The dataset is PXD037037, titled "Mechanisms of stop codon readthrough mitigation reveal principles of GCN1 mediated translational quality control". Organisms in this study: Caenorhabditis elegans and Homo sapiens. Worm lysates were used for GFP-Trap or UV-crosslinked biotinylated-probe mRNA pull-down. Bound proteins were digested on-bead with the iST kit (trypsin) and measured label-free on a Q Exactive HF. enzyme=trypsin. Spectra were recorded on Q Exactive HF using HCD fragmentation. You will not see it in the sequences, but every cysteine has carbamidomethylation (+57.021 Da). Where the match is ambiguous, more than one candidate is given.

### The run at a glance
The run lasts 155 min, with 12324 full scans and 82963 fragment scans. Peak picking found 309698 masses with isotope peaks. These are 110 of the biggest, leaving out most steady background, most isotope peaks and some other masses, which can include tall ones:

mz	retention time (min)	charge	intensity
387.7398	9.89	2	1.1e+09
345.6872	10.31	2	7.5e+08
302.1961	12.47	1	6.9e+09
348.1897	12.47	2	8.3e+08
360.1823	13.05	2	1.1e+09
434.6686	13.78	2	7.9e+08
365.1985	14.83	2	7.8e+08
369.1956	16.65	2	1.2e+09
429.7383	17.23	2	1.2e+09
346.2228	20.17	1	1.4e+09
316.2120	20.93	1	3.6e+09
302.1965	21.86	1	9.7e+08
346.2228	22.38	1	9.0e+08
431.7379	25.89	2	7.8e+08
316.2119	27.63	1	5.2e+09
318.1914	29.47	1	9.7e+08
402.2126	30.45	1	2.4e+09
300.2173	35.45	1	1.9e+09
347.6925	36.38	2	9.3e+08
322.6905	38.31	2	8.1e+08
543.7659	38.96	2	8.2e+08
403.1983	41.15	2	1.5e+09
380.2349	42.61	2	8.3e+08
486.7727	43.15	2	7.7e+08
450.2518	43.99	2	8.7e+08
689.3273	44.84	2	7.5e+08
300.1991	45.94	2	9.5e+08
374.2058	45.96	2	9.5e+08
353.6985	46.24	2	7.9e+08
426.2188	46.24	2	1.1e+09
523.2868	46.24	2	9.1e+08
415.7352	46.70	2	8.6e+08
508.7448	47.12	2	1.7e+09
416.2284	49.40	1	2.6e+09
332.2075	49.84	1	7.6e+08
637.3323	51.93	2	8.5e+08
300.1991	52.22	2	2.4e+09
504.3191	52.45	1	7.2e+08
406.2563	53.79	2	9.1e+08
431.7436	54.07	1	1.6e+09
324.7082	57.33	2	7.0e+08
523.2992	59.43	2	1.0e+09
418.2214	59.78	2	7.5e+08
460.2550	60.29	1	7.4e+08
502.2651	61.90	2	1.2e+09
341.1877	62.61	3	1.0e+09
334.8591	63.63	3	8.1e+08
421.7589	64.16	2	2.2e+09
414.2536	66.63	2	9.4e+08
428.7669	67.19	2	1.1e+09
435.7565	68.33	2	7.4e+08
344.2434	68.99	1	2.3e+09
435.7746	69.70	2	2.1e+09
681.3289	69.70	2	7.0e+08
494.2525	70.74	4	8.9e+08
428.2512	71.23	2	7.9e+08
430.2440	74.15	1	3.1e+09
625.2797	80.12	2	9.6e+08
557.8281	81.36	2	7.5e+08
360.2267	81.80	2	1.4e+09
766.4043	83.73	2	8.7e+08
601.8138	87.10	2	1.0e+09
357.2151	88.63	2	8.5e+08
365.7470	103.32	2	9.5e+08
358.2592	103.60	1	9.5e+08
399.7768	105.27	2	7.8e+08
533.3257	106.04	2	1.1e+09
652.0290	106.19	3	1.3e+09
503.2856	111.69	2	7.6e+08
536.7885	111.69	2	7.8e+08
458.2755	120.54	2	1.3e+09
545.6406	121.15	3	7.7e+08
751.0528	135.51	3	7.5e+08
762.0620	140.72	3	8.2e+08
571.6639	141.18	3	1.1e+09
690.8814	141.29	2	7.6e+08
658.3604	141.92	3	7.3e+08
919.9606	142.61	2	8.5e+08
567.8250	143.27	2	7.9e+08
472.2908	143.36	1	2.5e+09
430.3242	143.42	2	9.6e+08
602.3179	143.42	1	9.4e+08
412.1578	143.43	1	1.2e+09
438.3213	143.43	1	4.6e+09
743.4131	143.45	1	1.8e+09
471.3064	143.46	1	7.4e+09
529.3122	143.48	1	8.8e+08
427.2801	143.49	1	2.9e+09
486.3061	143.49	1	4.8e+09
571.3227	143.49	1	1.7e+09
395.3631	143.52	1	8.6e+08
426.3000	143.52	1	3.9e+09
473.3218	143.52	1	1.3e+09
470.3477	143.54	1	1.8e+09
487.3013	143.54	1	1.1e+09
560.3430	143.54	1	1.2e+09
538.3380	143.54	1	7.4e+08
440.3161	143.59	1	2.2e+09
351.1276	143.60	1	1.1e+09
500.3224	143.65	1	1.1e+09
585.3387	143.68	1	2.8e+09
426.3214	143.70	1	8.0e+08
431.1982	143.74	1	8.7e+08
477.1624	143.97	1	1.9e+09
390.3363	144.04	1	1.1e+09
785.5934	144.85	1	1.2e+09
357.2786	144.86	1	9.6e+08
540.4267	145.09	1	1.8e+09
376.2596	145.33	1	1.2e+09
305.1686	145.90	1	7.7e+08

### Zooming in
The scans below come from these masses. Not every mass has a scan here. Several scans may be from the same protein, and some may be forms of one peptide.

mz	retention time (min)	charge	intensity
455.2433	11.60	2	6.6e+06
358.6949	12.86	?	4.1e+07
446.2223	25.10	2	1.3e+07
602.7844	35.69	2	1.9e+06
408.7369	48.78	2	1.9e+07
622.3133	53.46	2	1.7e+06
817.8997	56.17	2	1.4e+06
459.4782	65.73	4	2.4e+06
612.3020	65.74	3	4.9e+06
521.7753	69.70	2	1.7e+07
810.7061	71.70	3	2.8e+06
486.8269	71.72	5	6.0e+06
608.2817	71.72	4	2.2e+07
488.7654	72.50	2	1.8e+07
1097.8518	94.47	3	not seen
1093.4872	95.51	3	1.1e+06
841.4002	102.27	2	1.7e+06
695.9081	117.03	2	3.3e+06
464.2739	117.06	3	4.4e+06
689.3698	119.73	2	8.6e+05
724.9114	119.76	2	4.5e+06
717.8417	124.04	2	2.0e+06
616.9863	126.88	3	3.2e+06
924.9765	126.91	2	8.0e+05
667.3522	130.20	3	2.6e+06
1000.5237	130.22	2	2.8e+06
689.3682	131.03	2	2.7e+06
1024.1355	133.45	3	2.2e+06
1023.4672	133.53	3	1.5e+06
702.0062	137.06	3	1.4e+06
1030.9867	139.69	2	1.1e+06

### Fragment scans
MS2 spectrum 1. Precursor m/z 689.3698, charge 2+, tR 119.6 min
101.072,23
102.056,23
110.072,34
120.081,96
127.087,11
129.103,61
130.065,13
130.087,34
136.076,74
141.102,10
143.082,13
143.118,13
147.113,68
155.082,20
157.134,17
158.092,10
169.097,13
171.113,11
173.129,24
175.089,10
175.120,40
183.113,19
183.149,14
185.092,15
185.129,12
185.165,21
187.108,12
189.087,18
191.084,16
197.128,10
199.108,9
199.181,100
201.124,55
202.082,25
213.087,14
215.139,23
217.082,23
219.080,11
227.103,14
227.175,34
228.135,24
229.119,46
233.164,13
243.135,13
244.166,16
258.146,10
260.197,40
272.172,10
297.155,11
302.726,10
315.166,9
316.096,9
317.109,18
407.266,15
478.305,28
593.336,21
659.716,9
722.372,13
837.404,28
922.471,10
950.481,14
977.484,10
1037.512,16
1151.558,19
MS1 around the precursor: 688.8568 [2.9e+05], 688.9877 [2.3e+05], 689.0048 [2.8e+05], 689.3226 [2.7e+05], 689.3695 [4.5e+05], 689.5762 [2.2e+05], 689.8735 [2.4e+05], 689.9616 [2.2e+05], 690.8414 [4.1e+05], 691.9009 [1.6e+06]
Rank 1: LLNSIDEN[Deamidated]AFLK
P(correct): 99%
Other candidates: none found
Protein: CUB_2 domain-containing protein (hpo-6, Q95Y17)
Peaks accounted for: 102.056 -> imm E, 120.081 -> imm F, 129.103 -> y1-H2O, 130.087 -> y1-NH3, 147.113 -> y1, 199.181 -> a2, 227.175 -> b2, 260.197 -> y2, 297.155 -> int. LNS-H2O, 315.166 -> int. LNS, 407.266 -> y3, 478.305 -> y4, 593.336 -> y5, 722.372 -> y6, 837.404 -> y7, 950.481 -> y8, 1037.512 -> y9, 1151.558 -> y10

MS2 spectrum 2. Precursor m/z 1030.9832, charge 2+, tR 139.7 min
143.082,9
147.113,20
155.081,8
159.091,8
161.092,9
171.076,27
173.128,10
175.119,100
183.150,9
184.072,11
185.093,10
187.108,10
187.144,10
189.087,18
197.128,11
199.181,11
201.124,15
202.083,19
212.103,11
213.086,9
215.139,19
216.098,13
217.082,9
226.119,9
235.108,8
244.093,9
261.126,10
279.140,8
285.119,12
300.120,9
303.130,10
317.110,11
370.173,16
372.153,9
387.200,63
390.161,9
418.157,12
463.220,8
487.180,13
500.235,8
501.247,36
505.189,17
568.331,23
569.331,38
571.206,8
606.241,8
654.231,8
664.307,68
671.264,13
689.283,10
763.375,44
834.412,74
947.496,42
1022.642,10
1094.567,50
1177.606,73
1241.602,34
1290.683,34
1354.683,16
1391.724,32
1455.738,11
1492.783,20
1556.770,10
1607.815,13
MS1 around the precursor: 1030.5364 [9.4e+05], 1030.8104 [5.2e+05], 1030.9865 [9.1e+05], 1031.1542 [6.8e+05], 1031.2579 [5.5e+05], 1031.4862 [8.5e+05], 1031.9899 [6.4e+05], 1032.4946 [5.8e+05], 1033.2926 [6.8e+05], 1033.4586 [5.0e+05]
Rank 1: STNSDTTIM[Oxidation]FLAVYNPDR
P(correct): 99%
Other candidates: none found
Protein: CUB_2 domain-containing protein (hpo-6, Q95Y17)
Peaks accounted for: 161.092 -> a2, 171.076 -> b2-H2O, 175.119 -> y1, 184.072 -> int. NS-H2O, 185.093 -> int. PD-CO, 187.144 -> int. TI-CO, 189.087 -> b2, 197.128 -> int. TI-H2O, 202.083 -> int. NS, 212.103 -> int. NP, 213.086 -> int. PD, 215.139 -> int. TI, 216.098 -> int. TN, 217.082 -> int. DT, 261.126 -> int. IM[Oxidation], 285.119 -> b3-H2O, 303.130 -> b3, 317.110 -> int. NSD, 370.173 -> y3-NH3, 372.153 -> b4-H2O, 387.200 -> y3, 390.161 -> b4, 418.157 -> int. TNSD, 463.220 -> int. TTIM[Oxidation], 487.180 -> b5-H2O, 501.247 -> y4, 505.189 -> b5, 606.241 -> b6, 664.307 -> y5, 689.283 -> b7-H2O, 763.375 -> y6, 834.412 -> y7, 947.496 -> y8, 1094.567 -> y9, 1177.606 -> y10-CH4SO, 1241.602 -> y10, 1290.683 -> y11-CH4SO, 1354.683 -> y11, 1455.738 -> y12, 1492.783 -> y13-CH4SO, 1556.770 -> y13, 1607.815 -> y14-CH4SO

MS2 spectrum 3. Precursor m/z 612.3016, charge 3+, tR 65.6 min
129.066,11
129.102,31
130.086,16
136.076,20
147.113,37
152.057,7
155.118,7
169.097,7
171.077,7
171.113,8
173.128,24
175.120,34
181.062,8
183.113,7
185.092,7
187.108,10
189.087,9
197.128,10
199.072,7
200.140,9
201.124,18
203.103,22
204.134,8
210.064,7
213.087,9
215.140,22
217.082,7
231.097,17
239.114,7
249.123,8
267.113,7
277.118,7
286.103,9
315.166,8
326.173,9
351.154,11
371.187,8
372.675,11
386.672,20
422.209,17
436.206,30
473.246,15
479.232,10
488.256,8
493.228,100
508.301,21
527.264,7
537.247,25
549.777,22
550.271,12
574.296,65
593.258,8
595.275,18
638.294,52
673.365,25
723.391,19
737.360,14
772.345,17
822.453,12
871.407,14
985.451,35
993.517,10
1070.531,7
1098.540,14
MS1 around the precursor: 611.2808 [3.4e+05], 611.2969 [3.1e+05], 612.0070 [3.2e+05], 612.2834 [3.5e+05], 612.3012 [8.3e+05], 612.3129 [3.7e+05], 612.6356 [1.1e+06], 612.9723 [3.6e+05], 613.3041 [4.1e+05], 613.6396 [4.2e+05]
Rank 1: HDRYEAVNLVTGSM[Oxidation]AR
P(correct): 99%
Other candidates: none found
Protein: DUF1525 domain-containing protein (d1054.10, Q18943)
Peaks accounted for: 136.076 -> imm Y, 175.120 -> y1, 351.154 -> b5²⁺, 386.672 -> b6²⁺, 436.206 -> b7²⁺, 473.246 -> y5-CH4SO, 493.228 -> b8²⁺, 537.247 -> y5, 549.777 -> b9²⁺, 574.296 -> y6-CH4SO, 638.294 -> y6, 673.365 -> y7-CH4SO, 737.360 -> y7, 772.345 -> b6, 871.407 -> b7, 985.451 -> b8, 1098.540 -> b9

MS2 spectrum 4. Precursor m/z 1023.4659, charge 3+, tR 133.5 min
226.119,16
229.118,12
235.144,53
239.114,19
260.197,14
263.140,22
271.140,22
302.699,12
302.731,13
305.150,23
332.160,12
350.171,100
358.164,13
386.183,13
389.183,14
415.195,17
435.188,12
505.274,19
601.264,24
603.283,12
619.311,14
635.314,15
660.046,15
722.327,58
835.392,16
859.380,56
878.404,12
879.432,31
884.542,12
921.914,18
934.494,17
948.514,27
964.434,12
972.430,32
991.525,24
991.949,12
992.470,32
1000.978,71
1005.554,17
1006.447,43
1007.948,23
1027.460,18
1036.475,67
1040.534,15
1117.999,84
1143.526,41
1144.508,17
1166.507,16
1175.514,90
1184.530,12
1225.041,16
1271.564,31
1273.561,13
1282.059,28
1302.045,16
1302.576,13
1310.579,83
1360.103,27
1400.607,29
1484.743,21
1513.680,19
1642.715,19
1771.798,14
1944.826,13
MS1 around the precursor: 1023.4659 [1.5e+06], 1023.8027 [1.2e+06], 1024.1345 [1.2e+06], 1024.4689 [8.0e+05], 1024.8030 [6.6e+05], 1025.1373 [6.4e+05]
Rank 1: SVYVGNVDYGATAEEIEQHFHGCGSVSR
P(correct): 99%
Other candidates: none found
Protein: RRM domain-containing protein (pabp-2, Q93233)
Peaks accounted for: 235.144 -> int. VY-CO, 263.140 -> int. VY, 271.140 -> int. VGN, 332.160 -> b3-H2O, 350.171 -> b3, 435.188 -> int. VDYG, 505.274 -> y5, 603.283 -> b6-NH3, 722.327 -> y7, 859.380 -> y8, 921.914 -> y16²⁺, 972.430 -> y17²⁺, 1006.447 -> y9, 1007.948 -> y18²⁺, 1027.460 -> y19-H2O²⁺, 1036.475 -> y19²⁺, 1117.999 -> y20²⁺, 1143.526 -> y10, 1166.507 -> y21-H2O²⁺, 1175.514 -> y21²⁺, 1225.041 -> y22²⁺, 1271.564 -> y11, 1273.561 -> b23-H2O²⁺, 1282.059 -> y23²⁺, 1302.045 -> b24-H2O²⁺, 1302.576 -> b24-NH3²⁺, 1310.579 -> y24²⁺, 1360.103 -> y25²⁺, 1400.607 -> y12, 1513.680 -> y13, 1642.715 -> y14, 1771.798 -> y15

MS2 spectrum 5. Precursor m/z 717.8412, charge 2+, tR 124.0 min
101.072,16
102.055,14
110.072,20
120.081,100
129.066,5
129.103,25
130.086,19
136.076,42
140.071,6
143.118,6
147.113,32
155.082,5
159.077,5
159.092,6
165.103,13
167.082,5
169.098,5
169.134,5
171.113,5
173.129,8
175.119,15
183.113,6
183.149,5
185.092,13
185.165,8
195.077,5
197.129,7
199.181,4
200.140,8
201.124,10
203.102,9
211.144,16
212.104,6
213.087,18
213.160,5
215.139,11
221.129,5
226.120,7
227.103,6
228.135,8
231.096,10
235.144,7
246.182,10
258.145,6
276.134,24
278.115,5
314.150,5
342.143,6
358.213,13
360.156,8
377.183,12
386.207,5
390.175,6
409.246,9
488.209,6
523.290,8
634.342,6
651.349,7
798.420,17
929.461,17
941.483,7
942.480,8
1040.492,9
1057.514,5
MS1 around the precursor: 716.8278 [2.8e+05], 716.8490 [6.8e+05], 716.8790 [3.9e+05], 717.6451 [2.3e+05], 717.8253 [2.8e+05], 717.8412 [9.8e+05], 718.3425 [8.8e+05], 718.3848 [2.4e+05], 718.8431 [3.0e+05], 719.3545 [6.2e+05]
Rank 1: ETFQMFQNYVK
P(correct): 99%
Other candidates: none found
Protein: Carboxypeptidase (ctsa-4.2, O76725)
Peaks accounted for: 101.072 -> imm Q, 102.055 -> a1, 120.081 -> imm F, 129.103 -> y1-H2O, 130.086 -> y1-NH3, 136.076 -> imm Y, 147.113 -> y1, 203.102 -> a2, 213.087 -> b2-H2O, 231.096 -> b2, 246.182 -> y2, 276.134 -> int. FQ, 278.115 -> int. NY, 360.156 -> b3-H2O, 377.183 -> int. TFQ, 409.246 -> y3, 488.209 -> b4-H2O, 523.290 -> y4, 651.349 -> y5, 798.420 -> y6, 929.461 -> y7, 1040.492 -> y8-NH3, 1057.514 -> y8

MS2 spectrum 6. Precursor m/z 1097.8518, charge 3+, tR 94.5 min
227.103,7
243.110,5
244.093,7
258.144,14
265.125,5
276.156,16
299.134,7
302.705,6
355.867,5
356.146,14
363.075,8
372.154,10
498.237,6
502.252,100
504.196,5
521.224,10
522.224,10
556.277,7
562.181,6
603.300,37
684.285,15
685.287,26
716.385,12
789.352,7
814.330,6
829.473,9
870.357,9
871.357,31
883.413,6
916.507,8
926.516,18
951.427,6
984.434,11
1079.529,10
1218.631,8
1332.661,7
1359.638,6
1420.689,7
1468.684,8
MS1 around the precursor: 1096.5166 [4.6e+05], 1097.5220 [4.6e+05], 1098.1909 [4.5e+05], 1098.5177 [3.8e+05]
Rank 1: AIQNEMVGHM[Oxidation]NLNTSSQSNSSQSLLTPEEK via the M+1 peak
P(correct): 45%
Other candidates: AIQNEM[Oxidation]VGHMNLNTSSQSNSSQSLLTPEEK via the M+1 peak (35%)
Positional isomers that this scan does not fully resolve.
Protein: RRM domain-containing protein (pabp-2, Q93233)
Peaks accounted for (best match): 227.103 -> int. PE, 243.110 -> int. QN, 244.093 -> int. NE, 258.144 -> y2-H2O, 276.156 -> y2, 356.146 -> int. PEE, 372.154 -> int. QNE, 502.252 -> y4, 556.277 -> b5, 603.300 -> y5, 716.385 -> y6, 829.473 -> y7, 916.507 -> y8, 1218.631 -> y11, 1332.661 -> y12, 1359.638 -> y25-NH3²⁺, 1468.684 -> b13

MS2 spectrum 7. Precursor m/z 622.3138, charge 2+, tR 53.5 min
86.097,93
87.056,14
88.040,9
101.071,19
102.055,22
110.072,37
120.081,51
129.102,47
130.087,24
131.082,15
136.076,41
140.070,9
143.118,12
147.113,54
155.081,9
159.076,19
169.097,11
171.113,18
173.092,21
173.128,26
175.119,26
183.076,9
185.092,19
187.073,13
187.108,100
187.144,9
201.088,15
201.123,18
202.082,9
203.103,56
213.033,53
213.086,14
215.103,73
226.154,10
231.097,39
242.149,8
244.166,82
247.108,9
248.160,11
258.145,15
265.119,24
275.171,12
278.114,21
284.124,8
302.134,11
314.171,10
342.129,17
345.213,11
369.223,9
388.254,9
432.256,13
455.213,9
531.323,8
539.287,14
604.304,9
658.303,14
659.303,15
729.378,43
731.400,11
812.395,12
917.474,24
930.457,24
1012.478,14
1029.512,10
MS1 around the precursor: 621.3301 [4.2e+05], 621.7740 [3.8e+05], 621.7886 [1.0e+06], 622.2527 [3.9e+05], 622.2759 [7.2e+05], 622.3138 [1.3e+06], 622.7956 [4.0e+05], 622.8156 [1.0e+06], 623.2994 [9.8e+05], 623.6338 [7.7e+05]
Rank 1: DVVSNPDEIQK
P(correct): 99%
Other candidates: none found
Protein: Esterase cest-33 (cest-33, Q07085)
Peaks accounted for: 86.097 -> imm L/I, 87.056 -> imm N, 88.040 -> a1, 101.071 -> imm Q, 102.055 -> imm E, 129.102 -> y1-H2O, 130.087 -> y1-NH3, 147.113 -> y1, 187.108 -> a2, 215.103 -> b2, 258.145 -> y2-NH3, 275.171 -> y2, 314.171 -> b3, 342.129 -> int. PDE, 388.254 -> y3, 455.213 -> int. PDEI, 729.378 -> y6, 930.457 -> y8, 1029.512 -> y9

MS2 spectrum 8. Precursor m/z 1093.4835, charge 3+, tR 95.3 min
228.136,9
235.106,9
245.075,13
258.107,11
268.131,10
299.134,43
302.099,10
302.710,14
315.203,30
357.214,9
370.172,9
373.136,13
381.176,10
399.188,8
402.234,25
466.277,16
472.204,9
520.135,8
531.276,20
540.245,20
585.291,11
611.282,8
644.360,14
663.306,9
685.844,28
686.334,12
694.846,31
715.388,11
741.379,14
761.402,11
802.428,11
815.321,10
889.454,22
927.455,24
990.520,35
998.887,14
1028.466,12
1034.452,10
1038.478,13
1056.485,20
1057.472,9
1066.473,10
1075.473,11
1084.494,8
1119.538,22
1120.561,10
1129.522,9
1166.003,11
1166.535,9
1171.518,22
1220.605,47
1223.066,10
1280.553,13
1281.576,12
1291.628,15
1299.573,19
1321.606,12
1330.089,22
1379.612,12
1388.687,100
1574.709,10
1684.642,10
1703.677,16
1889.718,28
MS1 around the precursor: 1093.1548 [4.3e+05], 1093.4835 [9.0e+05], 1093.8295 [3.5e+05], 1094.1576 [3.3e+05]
Rank 1: KLDEGPTWEDQCDEDAPATETSSAIESPAK via the M+1 peak
P(correct): 99%
Other candidates: none found
Protein: Transcriptional repressor NF-X1 homolog (nfx-1, Q18034)
Peaks accounted for: 245.075 -> int. DE, 302.099 -> int. DEG, 315.203 -> y3, 357.214 -> b3, 373.136 -> int. EDQ, 399.188 -> int. PATE, 402.234 -> y4, 520.135 -> int. CDED, 531.276 -> y5, 644.360 -> y6, 685.844 -> y14-H2O²⁺, 686.334 -> y14-NH3²⁺, 694.846 -> y14²⁺, 715.388 -> y7, 741.379 -> b7, 802.428 -> y8, 889.454 -> y9, 927.455 -> b8, 990.520 -> y10, 1038.478 -> b9-H2O, 1056.485 -> b9, 1119.538 -> y11, 1171.518 -> b10, 1220.605 -> y12, 1281.576 -> b11-H2O, 1291.628 -> y13, 1299.573 -> b11, 1388.687 -> y14, 1703.677 -> b14, 1889.718 -> b16

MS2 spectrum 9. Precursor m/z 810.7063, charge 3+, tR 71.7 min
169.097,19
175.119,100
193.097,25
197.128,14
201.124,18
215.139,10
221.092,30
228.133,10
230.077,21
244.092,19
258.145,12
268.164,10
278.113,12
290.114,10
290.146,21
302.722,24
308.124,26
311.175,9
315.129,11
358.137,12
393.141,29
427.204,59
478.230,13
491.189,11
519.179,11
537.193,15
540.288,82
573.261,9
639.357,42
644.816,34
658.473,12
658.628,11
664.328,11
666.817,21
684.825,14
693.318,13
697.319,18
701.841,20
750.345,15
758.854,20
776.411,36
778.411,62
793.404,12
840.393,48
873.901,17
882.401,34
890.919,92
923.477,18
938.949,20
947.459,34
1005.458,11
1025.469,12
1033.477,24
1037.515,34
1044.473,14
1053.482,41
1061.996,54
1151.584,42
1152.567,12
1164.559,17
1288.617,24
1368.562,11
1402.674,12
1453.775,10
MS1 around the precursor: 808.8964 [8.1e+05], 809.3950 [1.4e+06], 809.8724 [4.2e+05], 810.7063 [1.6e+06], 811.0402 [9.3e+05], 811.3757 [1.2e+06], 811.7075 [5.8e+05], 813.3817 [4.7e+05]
Rank 1: SGYGGDITYNNHNNFHVLHDR
P(correct): 99%
Other candidates: none found
Protein: DUF1525 domain-containing protein (d1054.10, Q18943)
Peaks accounted for: 175.119 -> y1, 193.097 -> int. GY-CO, 197.128 -> int. IT-H2O, 215.139 -> int. IT, 221.092 -> int. GY, 230.077 -> int. GGD, 278.113 -> int. YN, 290.114 -> b3-H2O, 290.146 -> y2, 308.124 -> b3, 311.175 -> y5-H2O²⁺, 393.141 -> int. YGGD, 427.204 -> y3, 519.179 -> b6-H2O, 537.193 -> b6, 540.288 -> y4, 639.357 -> y5, 644.816 -> y10²⁺, 693.318 -> y11-NH3²⁺, 701.841 -> y11²⁺, 750.345 -> y12-NH3²⁺, 758.854 -> y12²⁺, 776.411 -> y6, 840.393 -> y13²⁺, 882.401 -> y14-NH3²⁺, 890.919 -> y14²⁺, 923.477 -> y7, 938.949 -> y15-NH3²⁺, 947.459 -> y15²⁺, 1033.477 -> y17²⁺, 1037.515 -> y8, 1053.482 -> y18-NH3²⁺, 1061.996 -> y18²⁺, 1151.584 -> y9, 1288.617 -> y10, 1402.674 -> y11

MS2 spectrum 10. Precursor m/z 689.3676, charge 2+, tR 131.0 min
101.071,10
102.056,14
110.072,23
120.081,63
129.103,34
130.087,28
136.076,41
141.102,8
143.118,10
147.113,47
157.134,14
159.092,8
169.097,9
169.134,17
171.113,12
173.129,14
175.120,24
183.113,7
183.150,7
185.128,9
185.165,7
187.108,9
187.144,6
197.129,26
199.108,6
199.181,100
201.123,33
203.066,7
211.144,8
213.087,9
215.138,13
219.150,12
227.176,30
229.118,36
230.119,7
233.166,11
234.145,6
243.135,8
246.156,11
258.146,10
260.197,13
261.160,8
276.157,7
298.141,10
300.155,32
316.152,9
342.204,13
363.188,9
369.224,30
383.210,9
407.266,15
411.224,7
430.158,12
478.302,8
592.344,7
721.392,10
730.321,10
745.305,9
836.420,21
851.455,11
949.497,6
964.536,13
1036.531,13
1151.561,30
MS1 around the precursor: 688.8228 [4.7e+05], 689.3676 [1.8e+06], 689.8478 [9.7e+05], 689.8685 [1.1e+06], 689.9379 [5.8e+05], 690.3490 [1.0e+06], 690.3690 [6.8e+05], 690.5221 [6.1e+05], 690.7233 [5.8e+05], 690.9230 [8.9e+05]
Same precursor as scan 1, but 11 min later. A modification may sit on another residue here, which would move the fragments between the two sites. Recurring here: that scan's b2, y1, y2, y3, y4 and y10.
Rank 1: LLN[Deamidated]SIDENAFLK
P(correct): 99%
Other candidates: none found
Protein: CUB_2 domain-containing protein (hpo-6, Q95Y17)
Peaks accounted for: 102.056 -> imm E, 120.081 -> imm F, 129.103 -> y1-H2O, 130.087 -> y1-NH3, 147.113 -> y1, 199.181 -> a2, 227.176 -> b2, 260.197 -> y2, 298.141 -> int. LN[Deamidated]S-H2O, 316.152 -> int. LN[Deamidated]S, 342.204 -> b3, 407.266 -> y3, 411.224 -> b4-H2O, 430.158 -> int. DENA, 478.302 -> y4, 592.344 -> y5, 721.392 -> y6, 836.420 -> y7, 949.497 -> y8, 1036.531 -> y9, 1151.561 -> y10

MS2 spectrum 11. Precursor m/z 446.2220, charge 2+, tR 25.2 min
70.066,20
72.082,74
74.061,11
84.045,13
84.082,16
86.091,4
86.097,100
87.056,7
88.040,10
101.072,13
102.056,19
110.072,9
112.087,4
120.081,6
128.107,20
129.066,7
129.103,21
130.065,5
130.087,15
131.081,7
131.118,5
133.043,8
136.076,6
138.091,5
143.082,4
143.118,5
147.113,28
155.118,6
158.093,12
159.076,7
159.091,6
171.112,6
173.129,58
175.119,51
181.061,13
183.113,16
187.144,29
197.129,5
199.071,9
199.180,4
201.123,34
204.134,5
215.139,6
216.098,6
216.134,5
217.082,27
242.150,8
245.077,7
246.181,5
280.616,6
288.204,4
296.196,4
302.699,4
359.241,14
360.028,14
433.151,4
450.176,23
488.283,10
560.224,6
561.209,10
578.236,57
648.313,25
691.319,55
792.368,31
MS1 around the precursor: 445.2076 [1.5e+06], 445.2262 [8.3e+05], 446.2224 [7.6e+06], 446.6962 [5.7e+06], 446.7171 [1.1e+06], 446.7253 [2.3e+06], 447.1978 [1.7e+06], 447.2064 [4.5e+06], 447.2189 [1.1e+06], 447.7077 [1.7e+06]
Rank 1: VTIQCDR
P(correct): 90%
Other candidates: none found
Protein: RRM domain-containing protein (pabp-2, Q93233)
Peaks accounted for: 72.082 -> imm V, 74.061 -> imm T, 84.045 -> imm Q-NH3, 86.097 -> imm L/I, 88.040 -> imm D, 101.072 -> imm Q, 112.087 -> imm R-NH3, 133.043 -> imm C(cam), 158.093 -> y1-NH3, 173.129 -> a2, 175.119 -> y1, 183.113 -> b2-H2O, 187.144 -> int. TI-CO, 197.129 -> int. TI-H2O, 201.123 -> b2, 215.139 -> int. TI, 242.150 -> int. IQ, 280.616 -> y4-H2O²⁺, 296.196 -> b3-H2O, 433.151 -> y3-NH3, 450.176 -> y3, 560.224 -> y4-H2O, 561.209 -> y4-NH3, 578.236 -> y4, 691.319 -> y5, 792.368 -> y6

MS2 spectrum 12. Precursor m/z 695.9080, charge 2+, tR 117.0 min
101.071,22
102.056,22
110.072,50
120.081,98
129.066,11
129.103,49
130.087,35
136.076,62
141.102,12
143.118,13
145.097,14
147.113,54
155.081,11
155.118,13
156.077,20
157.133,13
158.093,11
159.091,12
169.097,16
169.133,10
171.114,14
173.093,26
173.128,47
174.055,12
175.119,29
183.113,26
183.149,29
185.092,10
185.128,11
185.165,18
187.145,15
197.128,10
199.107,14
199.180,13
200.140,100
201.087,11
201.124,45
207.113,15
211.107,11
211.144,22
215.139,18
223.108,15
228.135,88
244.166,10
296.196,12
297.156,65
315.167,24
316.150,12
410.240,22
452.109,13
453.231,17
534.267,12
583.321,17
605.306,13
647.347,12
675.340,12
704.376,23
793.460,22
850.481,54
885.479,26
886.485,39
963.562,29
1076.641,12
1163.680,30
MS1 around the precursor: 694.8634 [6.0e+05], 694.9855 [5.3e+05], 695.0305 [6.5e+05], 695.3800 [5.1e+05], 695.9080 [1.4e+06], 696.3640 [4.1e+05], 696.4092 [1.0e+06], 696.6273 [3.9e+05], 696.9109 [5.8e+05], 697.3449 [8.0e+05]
Rank 1: NLSLLGPLHEAVK
P(correct): 99%
Other candidates: none found
Protein: Set1/Ash2 histone methyltransferase complex subunit ash-2 (ash-2, G5EFZ3)
Peaks accounted for: 102.056 -> imm E, 110.072 -> imm H, 129.103 -> y1-H2O, 130.087 -> y1-NH3, 147.113 -> y1, 200.140 -> a2, 211.107 -> b2-NH3, 228.135 -> b2, 297.156 -> b3-H2O, 315.167 -> b3, 410.240 -> b4-H2O, 583.321 -> y5, 793.460 -> y7, 850.481 -> y8, 963.562 -> y9, 1076.641 -> y10, 1163.680 -> y11

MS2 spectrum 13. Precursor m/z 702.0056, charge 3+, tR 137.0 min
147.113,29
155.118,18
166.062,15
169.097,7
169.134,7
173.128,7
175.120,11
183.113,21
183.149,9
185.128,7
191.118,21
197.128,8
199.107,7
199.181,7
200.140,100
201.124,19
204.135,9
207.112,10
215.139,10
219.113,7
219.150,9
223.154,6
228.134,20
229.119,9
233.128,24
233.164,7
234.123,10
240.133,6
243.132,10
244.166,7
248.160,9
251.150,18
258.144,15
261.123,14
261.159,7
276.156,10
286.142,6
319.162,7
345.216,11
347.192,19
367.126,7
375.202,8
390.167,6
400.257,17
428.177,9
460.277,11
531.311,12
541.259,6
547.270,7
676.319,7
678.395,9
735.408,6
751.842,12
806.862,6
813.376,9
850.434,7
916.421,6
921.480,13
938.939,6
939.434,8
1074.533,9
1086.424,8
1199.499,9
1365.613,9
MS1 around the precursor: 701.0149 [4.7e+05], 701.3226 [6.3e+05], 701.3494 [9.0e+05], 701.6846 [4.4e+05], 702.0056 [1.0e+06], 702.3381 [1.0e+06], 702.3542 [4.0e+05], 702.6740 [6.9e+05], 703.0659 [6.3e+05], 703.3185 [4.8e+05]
Rank 1: NIFVQHNDDDDLFALAEK
P(correct): 99%
Other candidates: none found
Protein: Set1/Ash2 histone methyltransferase complex subunit ash-2 (ash-2, G5EFZ3)
Peaks accounted for: 147.113 -> y1, 200.140 -> a2, 228.134 -> b2, 258.144 -> y2-H2O, 276.156 -> y2, 347.192 -> y3, 375.202 -> b3, 460.277 -> y4, 531.311 -> y5, 751.842 -> y13²⁺, 806.862 -> y14-H2O²⁺, 938.939 -> y16²⁺, 939.434 -> y16²⁺+i, 1365.613 -> y12

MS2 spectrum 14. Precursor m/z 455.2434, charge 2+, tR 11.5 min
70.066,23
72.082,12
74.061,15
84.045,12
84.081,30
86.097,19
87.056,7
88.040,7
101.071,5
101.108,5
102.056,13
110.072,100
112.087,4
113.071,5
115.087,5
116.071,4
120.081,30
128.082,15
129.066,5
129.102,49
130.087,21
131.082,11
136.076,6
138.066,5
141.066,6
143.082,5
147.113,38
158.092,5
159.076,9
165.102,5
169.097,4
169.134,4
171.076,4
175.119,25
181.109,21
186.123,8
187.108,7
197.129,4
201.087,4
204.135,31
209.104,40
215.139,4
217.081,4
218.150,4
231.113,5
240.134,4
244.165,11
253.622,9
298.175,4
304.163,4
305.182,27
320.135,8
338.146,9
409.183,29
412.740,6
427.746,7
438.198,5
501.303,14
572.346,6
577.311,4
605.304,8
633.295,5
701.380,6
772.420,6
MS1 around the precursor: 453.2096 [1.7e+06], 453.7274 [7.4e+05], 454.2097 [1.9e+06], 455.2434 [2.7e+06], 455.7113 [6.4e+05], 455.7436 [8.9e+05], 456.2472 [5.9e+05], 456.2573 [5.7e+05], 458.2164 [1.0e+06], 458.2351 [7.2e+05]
Rank 1: HAEAPVTGK
P(correct): 99%
Other candidates: none found
Protein: Set1/Ash2 histone methyltransferase complex subunit ash-2 (ash-2, G5EFZ3)
Peaks accounted for: 70.066 -> imm P, 72.082 -> imm V, 74.061 -> imm T, 84.045 -> imm E-H2O, 84.081 -> imm K-NH3, 101.108 -> imm K, 102.056 -> imm E, 110.072 -> imm H, 129.102 -> y1-H2O, 130.087 -> y1-NH3, 131.082 -> int. TG-CO, 141.066 -> int. TG-H2O, 147.113 -> y1, 159.076 -> int. TG, 169.097 -> int. AP, 169.134 -> int. PV-CO, 181.109 -> a2, 186.123 -> y2-H2O, 187.108 -> y2-NH3, 197.129 -> int. PV, 201.087 -> int. AE, 204.135 -> y2, 209.104 -> b2, 253.622 -> b5²⁺, 298.175 -> int. PVT, 305.182 -> y3, 320.135 -> b3-H2O, 338.146 -> b3, 409.183 -> b4, 501.303 -> y5, 572.346 -> y6, 577.311 -> a6, 605.304 -> b6, 701.380 -> y7, 772.420 -> y8

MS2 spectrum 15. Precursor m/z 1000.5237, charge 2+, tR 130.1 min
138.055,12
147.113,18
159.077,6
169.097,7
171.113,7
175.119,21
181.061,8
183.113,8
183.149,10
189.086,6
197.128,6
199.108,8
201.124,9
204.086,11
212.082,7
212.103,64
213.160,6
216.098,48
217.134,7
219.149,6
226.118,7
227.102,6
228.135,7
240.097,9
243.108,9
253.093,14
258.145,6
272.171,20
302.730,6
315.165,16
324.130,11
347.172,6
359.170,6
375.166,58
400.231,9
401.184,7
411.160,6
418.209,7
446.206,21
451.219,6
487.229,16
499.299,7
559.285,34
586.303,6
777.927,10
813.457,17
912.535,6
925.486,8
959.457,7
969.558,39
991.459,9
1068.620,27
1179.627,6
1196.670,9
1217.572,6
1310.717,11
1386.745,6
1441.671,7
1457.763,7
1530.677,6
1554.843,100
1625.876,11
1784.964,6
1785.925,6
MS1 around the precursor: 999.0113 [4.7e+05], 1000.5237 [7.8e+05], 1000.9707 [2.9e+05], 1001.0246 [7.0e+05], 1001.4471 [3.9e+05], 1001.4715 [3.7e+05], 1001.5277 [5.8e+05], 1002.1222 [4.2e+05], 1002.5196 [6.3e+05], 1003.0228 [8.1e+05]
Rank 1: PNYAPFNQVGVSNIVQPR
P(correct): 99%
Other candidates: none found
Protein: CUB_2 domain-containing protein (hpo-6, Q95Y17)
Peaks accounted for: 169.097 -> int. AP, 175.119 -> y1, 212.103 -> b2, 213.160 -> int. IV, 226.118 -> int. QP, 228.135 -> int. QV, 243.108 -> int. NQ, 272.171 -> y2, 315.165 -> int. SNI, 347.172 -> a3, 359.170 -> int. PFN, 375.166 -> b3, 400.231 -> y3, 418.209 -> a4, 446.206 -> b4, 487.229 -> int. PFNQ, 499.299 -> y4, 586.303 -> int. PFNQV, 777.927 -> y14²⁺, 813.457 -> y7, 912.535 -> y8, 969.558 -> y9, 1068.620 -> y10, 1196.670 -> y11, 1310.717 -> y12, 1554.843 -> y14, 1625.876 -> y15

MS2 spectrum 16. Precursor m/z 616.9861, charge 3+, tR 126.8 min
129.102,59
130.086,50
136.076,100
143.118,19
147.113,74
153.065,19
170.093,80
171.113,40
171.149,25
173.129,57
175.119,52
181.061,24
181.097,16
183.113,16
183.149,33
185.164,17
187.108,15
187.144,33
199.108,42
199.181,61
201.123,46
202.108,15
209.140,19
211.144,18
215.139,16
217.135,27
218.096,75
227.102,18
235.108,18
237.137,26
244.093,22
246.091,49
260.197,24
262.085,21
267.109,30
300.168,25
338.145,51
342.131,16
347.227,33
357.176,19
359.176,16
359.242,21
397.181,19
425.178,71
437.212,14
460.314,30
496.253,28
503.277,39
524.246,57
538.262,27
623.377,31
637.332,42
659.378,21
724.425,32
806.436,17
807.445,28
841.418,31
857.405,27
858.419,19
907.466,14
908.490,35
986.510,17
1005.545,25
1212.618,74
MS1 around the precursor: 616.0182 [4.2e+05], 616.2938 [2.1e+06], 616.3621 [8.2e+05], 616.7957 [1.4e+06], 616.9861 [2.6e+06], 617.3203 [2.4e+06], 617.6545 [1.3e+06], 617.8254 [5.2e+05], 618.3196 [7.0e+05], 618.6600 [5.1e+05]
Rank 1: LSAEHVPEDFTYLSLK
P(correct): 99%
Other candidates: none found
Protein: Set1/Ash2 histone methyltransferase complex subunit ash-2 (ash-2, G5EFZ3)
Peaks accounted for: 129.102 -> y1-H2O, 130.086 -> y1-NH3, 136.076 -> imm Y, 147.113 -> y1, 173.129 -> a2, 183.113 -> b2-H2O, 201.123 -> b2, 260.197 -> y2, 338.145 -> int. AEH, 342.131 -> int. PED, 347.227 -> y3, 425.178 -> int. SAEH, 437.212 -> int. AEHV, 460.314 -> y4, 538.262 -> b5, 623.377 -> y5, 637.332 -> b6, 724.425 -> y6, 986.510 -> y8, 1212.618 -> y10

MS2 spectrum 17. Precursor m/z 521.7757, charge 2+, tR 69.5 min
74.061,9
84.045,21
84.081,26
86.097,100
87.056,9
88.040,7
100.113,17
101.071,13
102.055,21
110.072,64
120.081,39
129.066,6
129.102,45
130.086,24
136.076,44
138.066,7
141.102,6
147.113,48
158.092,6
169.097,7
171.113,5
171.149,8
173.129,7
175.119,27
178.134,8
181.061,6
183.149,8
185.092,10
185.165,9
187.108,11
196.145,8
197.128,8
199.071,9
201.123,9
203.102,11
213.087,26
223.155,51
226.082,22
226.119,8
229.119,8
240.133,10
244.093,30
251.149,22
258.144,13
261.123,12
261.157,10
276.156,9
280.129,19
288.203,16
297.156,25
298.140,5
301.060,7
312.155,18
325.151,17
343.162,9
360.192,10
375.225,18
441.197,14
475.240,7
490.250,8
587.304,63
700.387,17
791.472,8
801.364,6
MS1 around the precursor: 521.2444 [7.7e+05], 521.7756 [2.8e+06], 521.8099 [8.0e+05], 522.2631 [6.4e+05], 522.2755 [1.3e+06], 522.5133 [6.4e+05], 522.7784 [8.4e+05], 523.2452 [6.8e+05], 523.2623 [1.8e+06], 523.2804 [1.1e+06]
Rank 1: ENVLPDVEK
P(correct): 99%
Other candidates: none found
Protein: Probable glutathione S-transferase gst-36 (gst-36, Q09607)
Peaks accounted for: 84.045 -> imm E-H2O, 84.081 -> imm K-NH3, 86.097 -> imm L/I, 87.056 -> imm N, 88.040 -> imm D, 102.055 -> a1, 129.102 -> y1-H2O, 130.086 -> y1-NH3, 147.113 -> y1, 226.082 -> b2-H2O, 244.093 -> b2, 258.144 -> y2-H2O, 276.156 -> y2, 312.155 -> int. PDV, 325.151 -> b3-H2O, 343.162 -> b3, 375.225 -> y3, 441.197 -> int. PDVE, 490.250 -> y4, 587.304 -> y5, 700.387 -> y6

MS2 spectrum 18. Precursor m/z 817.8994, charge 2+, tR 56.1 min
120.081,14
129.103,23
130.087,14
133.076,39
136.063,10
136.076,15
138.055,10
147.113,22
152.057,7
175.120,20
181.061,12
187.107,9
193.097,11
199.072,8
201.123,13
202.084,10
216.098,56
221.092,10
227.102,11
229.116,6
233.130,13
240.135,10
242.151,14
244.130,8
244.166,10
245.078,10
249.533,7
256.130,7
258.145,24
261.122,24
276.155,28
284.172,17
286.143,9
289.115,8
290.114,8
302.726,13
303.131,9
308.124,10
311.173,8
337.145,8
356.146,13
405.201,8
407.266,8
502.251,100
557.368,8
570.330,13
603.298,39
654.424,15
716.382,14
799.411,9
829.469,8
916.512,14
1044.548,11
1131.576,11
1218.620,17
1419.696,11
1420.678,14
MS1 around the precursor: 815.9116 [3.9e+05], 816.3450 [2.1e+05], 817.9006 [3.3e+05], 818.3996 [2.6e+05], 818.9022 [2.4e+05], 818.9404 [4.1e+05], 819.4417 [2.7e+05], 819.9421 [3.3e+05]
Rank 1: SQSNSSQSLLTPEEK
P(correct): 99%
Other candidates: none found
Protein: RRM domain-containing protein (pabp-2, Q93233)
Peaks accounted for: 129.103 -> y1-H2O, 130.087 -> y1-NH3, 147.113 -> y1, 199.072 -> b2-NH3, 201.123 -> int. SL, 202.084 -> int. SN, 216.098 -> b2, 227.102 -> int. PE, 258.145 -> y2-H2O, 276.155 -> y2, 289.115 -> int. SNS, 303.131 -> b3, 356.146 -> int. PEE, 405.201 -> y3, 502.251 -> y4, 603.298 -> y5, 716.382 -> y6, 829.469 -> y7, 1044.548 -> y9, 1218.620 -> y11, 1419.696 -> y13

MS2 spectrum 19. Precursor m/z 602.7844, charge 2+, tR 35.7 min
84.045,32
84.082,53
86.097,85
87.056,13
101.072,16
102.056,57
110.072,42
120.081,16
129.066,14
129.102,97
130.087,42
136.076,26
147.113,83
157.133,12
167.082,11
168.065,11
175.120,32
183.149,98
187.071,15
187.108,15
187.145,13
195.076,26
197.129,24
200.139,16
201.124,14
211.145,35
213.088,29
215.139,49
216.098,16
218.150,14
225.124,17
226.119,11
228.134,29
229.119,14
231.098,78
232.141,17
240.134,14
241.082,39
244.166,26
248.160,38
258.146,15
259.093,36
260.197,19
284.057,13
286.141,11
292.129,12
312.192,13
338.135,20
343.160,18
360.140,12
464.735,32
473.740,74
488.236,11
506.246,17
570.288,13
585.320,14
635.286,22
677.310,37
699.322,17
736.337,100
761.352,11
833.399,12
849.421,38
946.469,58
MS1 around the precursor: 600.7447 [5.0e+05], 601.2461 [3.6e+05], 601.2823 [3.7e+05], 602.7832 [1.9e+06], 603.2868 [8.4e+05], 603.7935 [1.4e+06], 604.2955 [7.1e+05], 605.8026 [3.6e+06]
Rank 1: EEPLTEEETK
P(correct): 99%
Other candidates: none found
Protein: Transcriptional repressor NF-X1 homolog (nfx-1, Q18034)
Peaks accounted for: 84.045 -> imm E-H2O, 84.082 -> imm K-NH3, 86.097 -> imm L/I, 102.056 -> a1, 129.102 -> y1-H2O, 130.087 -> y1-NH3, 147.113 -> y1, 183.149 -> int. PL-CO, 187.145 -> int. LT-CO, 197.129 -> int. LT-H2O, 211.145 -> int. PL, 215.139 -> int. LT, 231.098 -> a2, 241.082 -> b2-H2O, 248.160 -> y2, 259.093 -> b2, 312.192 -> int. PLT, 338.135 -> b3-H2O, 360.140 -> int. TEE, 464.735 -> y8-H2O²⁺, 473.740 -> y8²⁺, 488.236 -> y4-H2O, 506.246 -> y4, 635.286 -> y5, 699.322 -> b6, 736.337 -> y6, 849.421 -> y7, 946.469 -> y8

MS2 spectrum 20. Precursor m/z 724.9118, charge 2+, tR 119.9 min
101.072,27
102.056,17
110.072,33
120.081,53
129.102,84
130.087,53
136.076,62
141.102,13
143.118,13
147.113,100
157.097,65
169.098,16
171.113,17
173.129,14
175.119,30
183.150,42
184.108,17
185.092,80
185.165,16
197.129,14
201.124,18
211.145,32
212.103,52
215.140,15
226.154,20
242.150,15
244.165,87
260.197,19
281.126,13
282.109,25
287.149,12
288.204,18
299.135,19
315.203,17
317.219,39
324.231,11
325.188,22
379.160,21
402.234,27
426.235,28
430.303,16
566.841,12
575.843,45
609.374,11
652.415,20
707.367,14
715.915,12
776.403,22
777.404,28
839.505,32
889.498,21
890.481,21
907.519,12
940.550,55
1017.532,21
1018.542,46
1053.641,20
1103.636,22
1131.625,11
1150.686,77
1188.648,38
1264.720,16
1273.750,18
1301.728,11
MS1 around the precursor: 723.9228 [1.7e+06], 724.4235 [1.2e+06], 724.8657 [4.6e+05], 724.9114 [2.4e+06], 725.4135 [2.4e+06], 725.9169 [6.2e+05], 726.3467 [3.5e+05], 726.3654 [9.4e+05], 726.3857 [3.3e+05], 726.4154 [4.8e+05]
Rank 1: SPNPLTNPLLSAPK
P(correct): 99%
Other candidates: none found
Protein: DUF1525 domain-containing protein (d1054.10, Q18943)
Peaks accounted for: 129.102 -> y1-H2O, 130.087 -> y1-NH3, 141.102 -> int. AP-CO, 147.113 -> y1, 157.097 -> a2, 169.098 -> int. AP, 173.129 -> int. LS-CO, 183.150 -> int. PL-CO, 184.108 -> int. PN-CO, 185.092 -> b2, 197.129 -> int. LT-H2O, 201.124 -> int. LS, 211.145 -> int. PL, 212.103 -> int. PN, 215.140 -> int. LT, 226.154 -> y2-H2O, 244.165 -> y2, 281.126 -> b3-H2O, 282.109 -> b3-NH3, 299.135 -> b3, 315.203 -> y3, 324.231 -> int. PLL, 325.188 -> int. NPL, 379.160 -> b4-NH3, 402.234 -> y4, 426.235 -> int. NPLT, 566.841 -> y11-H2O²⁺, 575.843 -> y11²⁺, 839.505 -> y8, 940.550 -> y9, 1053.641 -> y10, 1150.686 -> y11, 1264.720 -> y12

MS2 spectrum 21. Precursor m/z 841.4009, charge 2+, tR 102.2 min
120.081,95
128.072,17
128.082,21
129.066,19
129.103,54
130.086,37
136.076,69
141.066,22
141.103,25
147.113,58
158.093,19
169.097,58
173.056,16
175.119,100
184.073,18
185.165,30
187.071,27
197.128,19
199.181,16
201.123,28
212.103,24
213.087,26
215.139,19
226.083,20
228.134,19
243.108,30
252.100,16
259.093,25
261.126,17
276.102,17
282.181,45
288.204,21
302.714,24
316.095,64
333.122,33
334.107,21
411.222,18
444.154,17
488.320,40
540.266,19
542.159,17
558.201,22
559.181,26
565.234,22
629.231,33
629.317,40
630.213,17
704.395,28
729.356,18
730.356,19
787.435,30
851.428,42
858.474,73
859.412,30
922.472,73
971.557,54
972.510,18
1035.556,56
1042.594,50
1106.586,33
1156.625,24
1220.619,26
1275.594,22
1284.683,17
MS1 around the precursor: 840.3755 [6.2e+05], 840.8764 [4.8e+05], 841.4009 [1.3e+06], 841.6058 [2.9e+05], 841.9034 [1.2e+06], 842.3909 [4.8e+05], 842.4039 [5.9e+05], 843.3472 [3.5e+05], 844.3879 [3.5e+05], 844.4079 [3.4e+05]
Rank 1: EGM[Oxidation]QNALAM[Oxidation]TDSLLR
P(correct): 99%
Other candidates: none found
Protein: RRM domain-containing protein (pabp-2, Q93233)
Peaks accounted for: 158.093 -> y1-NH3, 175.119 -> y1, 187.071 -> b2, 288.204 -> y2, 316.095 -> b3-H2O, 333.122 -> int. GM[Oxidation]Q, 334.107 -> b3, 444.154 -> b4-H2O, 488.320 -> y4, 558.201 -> b5-H2O, 559.181 -> b5-NH3, 629.231 -> b6-H2O, 630.213 -> b6-NH3, 704.395 -> y6, 787.435 -> y7-CH4SO, 851.428 -> y7, 858.474 -> y8-CH4SO, 922.472 -> y8, 971.557 -> y9-CH4SO, 1035.556 -> y9, 1042.594 -> y10-CH4SO, 1106.586 -> y10, 1220.619 -> y11

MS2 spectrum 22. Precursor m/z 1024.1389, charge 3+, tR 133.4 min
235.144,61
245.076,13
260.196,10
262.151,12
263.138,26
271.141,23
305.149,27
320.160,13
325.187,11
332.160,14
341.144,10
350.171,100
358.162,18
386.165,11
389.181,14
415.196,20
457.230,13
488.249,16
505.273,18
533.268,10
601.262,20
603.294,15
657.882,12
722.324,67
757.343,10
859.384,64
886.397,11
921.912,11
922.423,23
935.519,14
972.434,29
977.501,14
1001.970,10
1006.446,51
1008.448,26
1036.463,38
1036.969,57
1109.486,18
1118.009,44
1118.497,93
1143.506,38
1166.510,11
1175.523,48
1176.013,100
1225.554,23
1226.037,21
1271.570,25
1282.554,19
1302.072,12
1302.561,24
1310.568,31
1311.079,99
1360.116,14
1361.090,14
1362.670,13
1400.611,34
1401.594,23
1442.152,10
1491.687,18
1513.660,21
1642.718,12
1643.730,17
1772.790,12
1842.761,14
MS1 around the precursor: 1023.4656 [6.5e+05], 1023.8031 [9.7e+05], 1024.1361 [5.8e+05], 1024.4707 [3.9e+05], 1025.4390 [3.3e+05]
Rank 1: SVYVGNVDYGATAEEIEQHFHGCGSVSR via the M+2 peak
P(correct): 98%
Other candidates: none found
Protein: RRM domain-containing protein (pabp-2, Q93233)
Peaks accounted for: 235.144 -> int. VY-CO, 262.151 -> y2, 263.138 -> int. VY, 271.141 -> int. VGN, 320.160 -> int. YVG, 332.160 -> b3-H2O, 350.171 -> b3, 386.165 -> int. GNVD, 488.249 -> b5-H2O, 505.273 -> y5, 722.324 -> y7, 757.343 -> y13²⁺, 859.384 -> y8, 886.397 -> y15²⁺, 921.912 -> y16²⁺, 972.434 -> y17²⁺, 1006.446 -> y9, 1036.463 -> y19²⁺, 1036.969 -> y19²⁺+i, 1109.486 -> y20-NH3²⁺, 1118.009 -> y20²⁺, 1143.506 -> y10, 1166.510 -> y21-H2O²⁺, 1175.523 -> y21²⁺, 1271.570 -> y11, 1282.554 -> b23²⁺, 1302.072 -> b24-H2O²⁺, 1302.561 -> b24-NH3²⁺, 1310.568 -> y24²⁺, 1311.079 -> b24²⁺, 1360.116 -> y25²⁺, 1400.611 -> y12, 1642.718 -> y14, 1643.730 -> y14+i

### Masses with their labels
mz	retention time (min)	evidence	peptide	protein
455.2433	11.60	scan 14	HAEAPVTGK	ash-2
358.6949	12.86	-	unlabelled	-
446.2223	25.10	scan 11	VTIQCDR	pabp-2
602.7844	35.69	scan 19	EEPLTEEETK	nfx-1
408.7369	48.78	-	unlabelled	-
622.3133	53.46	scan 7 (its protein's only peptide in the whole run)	DVVSNPDEIQK	cest-33 (rests on one peptide)
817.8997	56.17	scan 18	SQSNSSQSLLTPEEK	pabp-2
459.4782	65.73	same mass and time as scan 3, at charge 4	HDRYEAVNLVTGSM[Oxidation]AR	DUF1525 domain-containing protein (Q18943)
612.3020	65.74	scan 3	HDRYEAVNLVTGSM[Oxidation]AR	DUF1525 domain-containing protein (Q18943)
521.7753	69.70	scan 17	ENVLPDVEK	gst-36
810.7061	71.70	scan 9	SGYGGDITYNNHNNFHVLHDR	DUF1525 domain-containing protein (Q18943)
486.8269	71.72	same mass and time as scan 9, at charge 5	SGYGGDITYNNHNNFHVLHDR	DUF1525 domain-containing protein (Q18943)
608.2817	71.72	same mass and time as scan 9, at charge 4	SGYGGDITYNNHNNFHVLHDR	DUF1525 domain-containing protein (Q18943)
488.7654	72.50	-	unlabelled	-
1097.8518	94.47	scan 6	AIQNEMVGHM[Oxidation]NLNTSSQSNSSQSLLTPEEK via the M+1 peak (site uncertain)	pabp-2
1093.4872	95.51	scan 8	KLDEGPTWEDQCDEDAPATETSSAIESPAK via the M+1 peak	nfx-1
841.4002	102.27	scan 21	EGM[Oxidation]QNALAM[Oxidation]TDSLLR	pabp-2
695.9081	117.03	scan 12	NLSLLGPLHEAVK	ash-2
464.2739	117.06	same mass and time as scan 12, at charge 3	NLSLLGPLHEAVK	ash-2
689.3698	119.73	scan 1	LLNSIDEN[Deamidated]AFLK	hpo-6
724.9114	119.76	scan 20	SPNPLTNPLLSAPK	DUF1525 domain-containing protein (Q18943)
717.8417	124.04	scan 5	ETFQMFQNYVK	ctsa-4.2
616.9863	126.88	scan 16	LSAEHVPEDFTYLSLK	ash-2
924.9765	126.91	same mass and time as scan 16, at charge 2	LSAEHVPEDFTYLSLK	ash-2
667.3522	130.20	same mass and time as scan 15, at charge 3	PNYAPFNQVGVSNIVQPR	hpo-6
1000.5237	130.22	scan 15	PNYAPFNQVGVSNIVQPR	hpo-6
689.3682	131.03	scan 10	LLN[Deamidated]SIDENAFLK	hpo-6
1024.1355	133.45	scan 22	SVYVGNVDYGATAEEIEQHFHGCGSVSR via the M+2 peak	pabp-2
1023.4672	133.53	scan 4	SVYVGNVDYGATAEEIEQHFHGCGSVSR	pabp-2
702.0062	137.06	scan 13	NIFVQHNDDDDLFALAEK	ash-2
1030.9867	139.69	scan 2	STNSDTTIM[Oxidation]FLAVYNPDR	hpo-6

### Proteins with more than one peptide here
- Scans 1, 2, 10 and 15: 3 peptides of CUB_2 domain-containing protein (hpo-6, Q95Y17). These scans cover residues 75-86, 139-156 and 160-177 of its 453 residues.
- Scans 3, 9 and 20: 3 peptides of DUF1525 domain-containing protein (d1054.10, Q18943). These scans cover residues 18-38, 66-79 and 139-154 of its 188 residues.
- Scans 4, 6, 11, 18, 21 and 22: 5 peptides of RRM domain-containing protein (pabp-2, Q93233). These scans cover residues 43-72, 79-113 and 130-144 of its 205 residues.
- Scans 8 and 19: 2 peptides of Transcriptional repressor NF-X1 homolog (nfx-1, Q18034). These scans cover residues 204-213 and 1081-1110 of its 1119 residues.
- Scans 12, 13, 14 and 16: 4 peptides of Set1/Ash2 histone methyltransferase complex subunit ash-2 (ash-2, G5EFZ3). These scans cover residues 109-124, 160-190 and 225-233 of its 570 residues.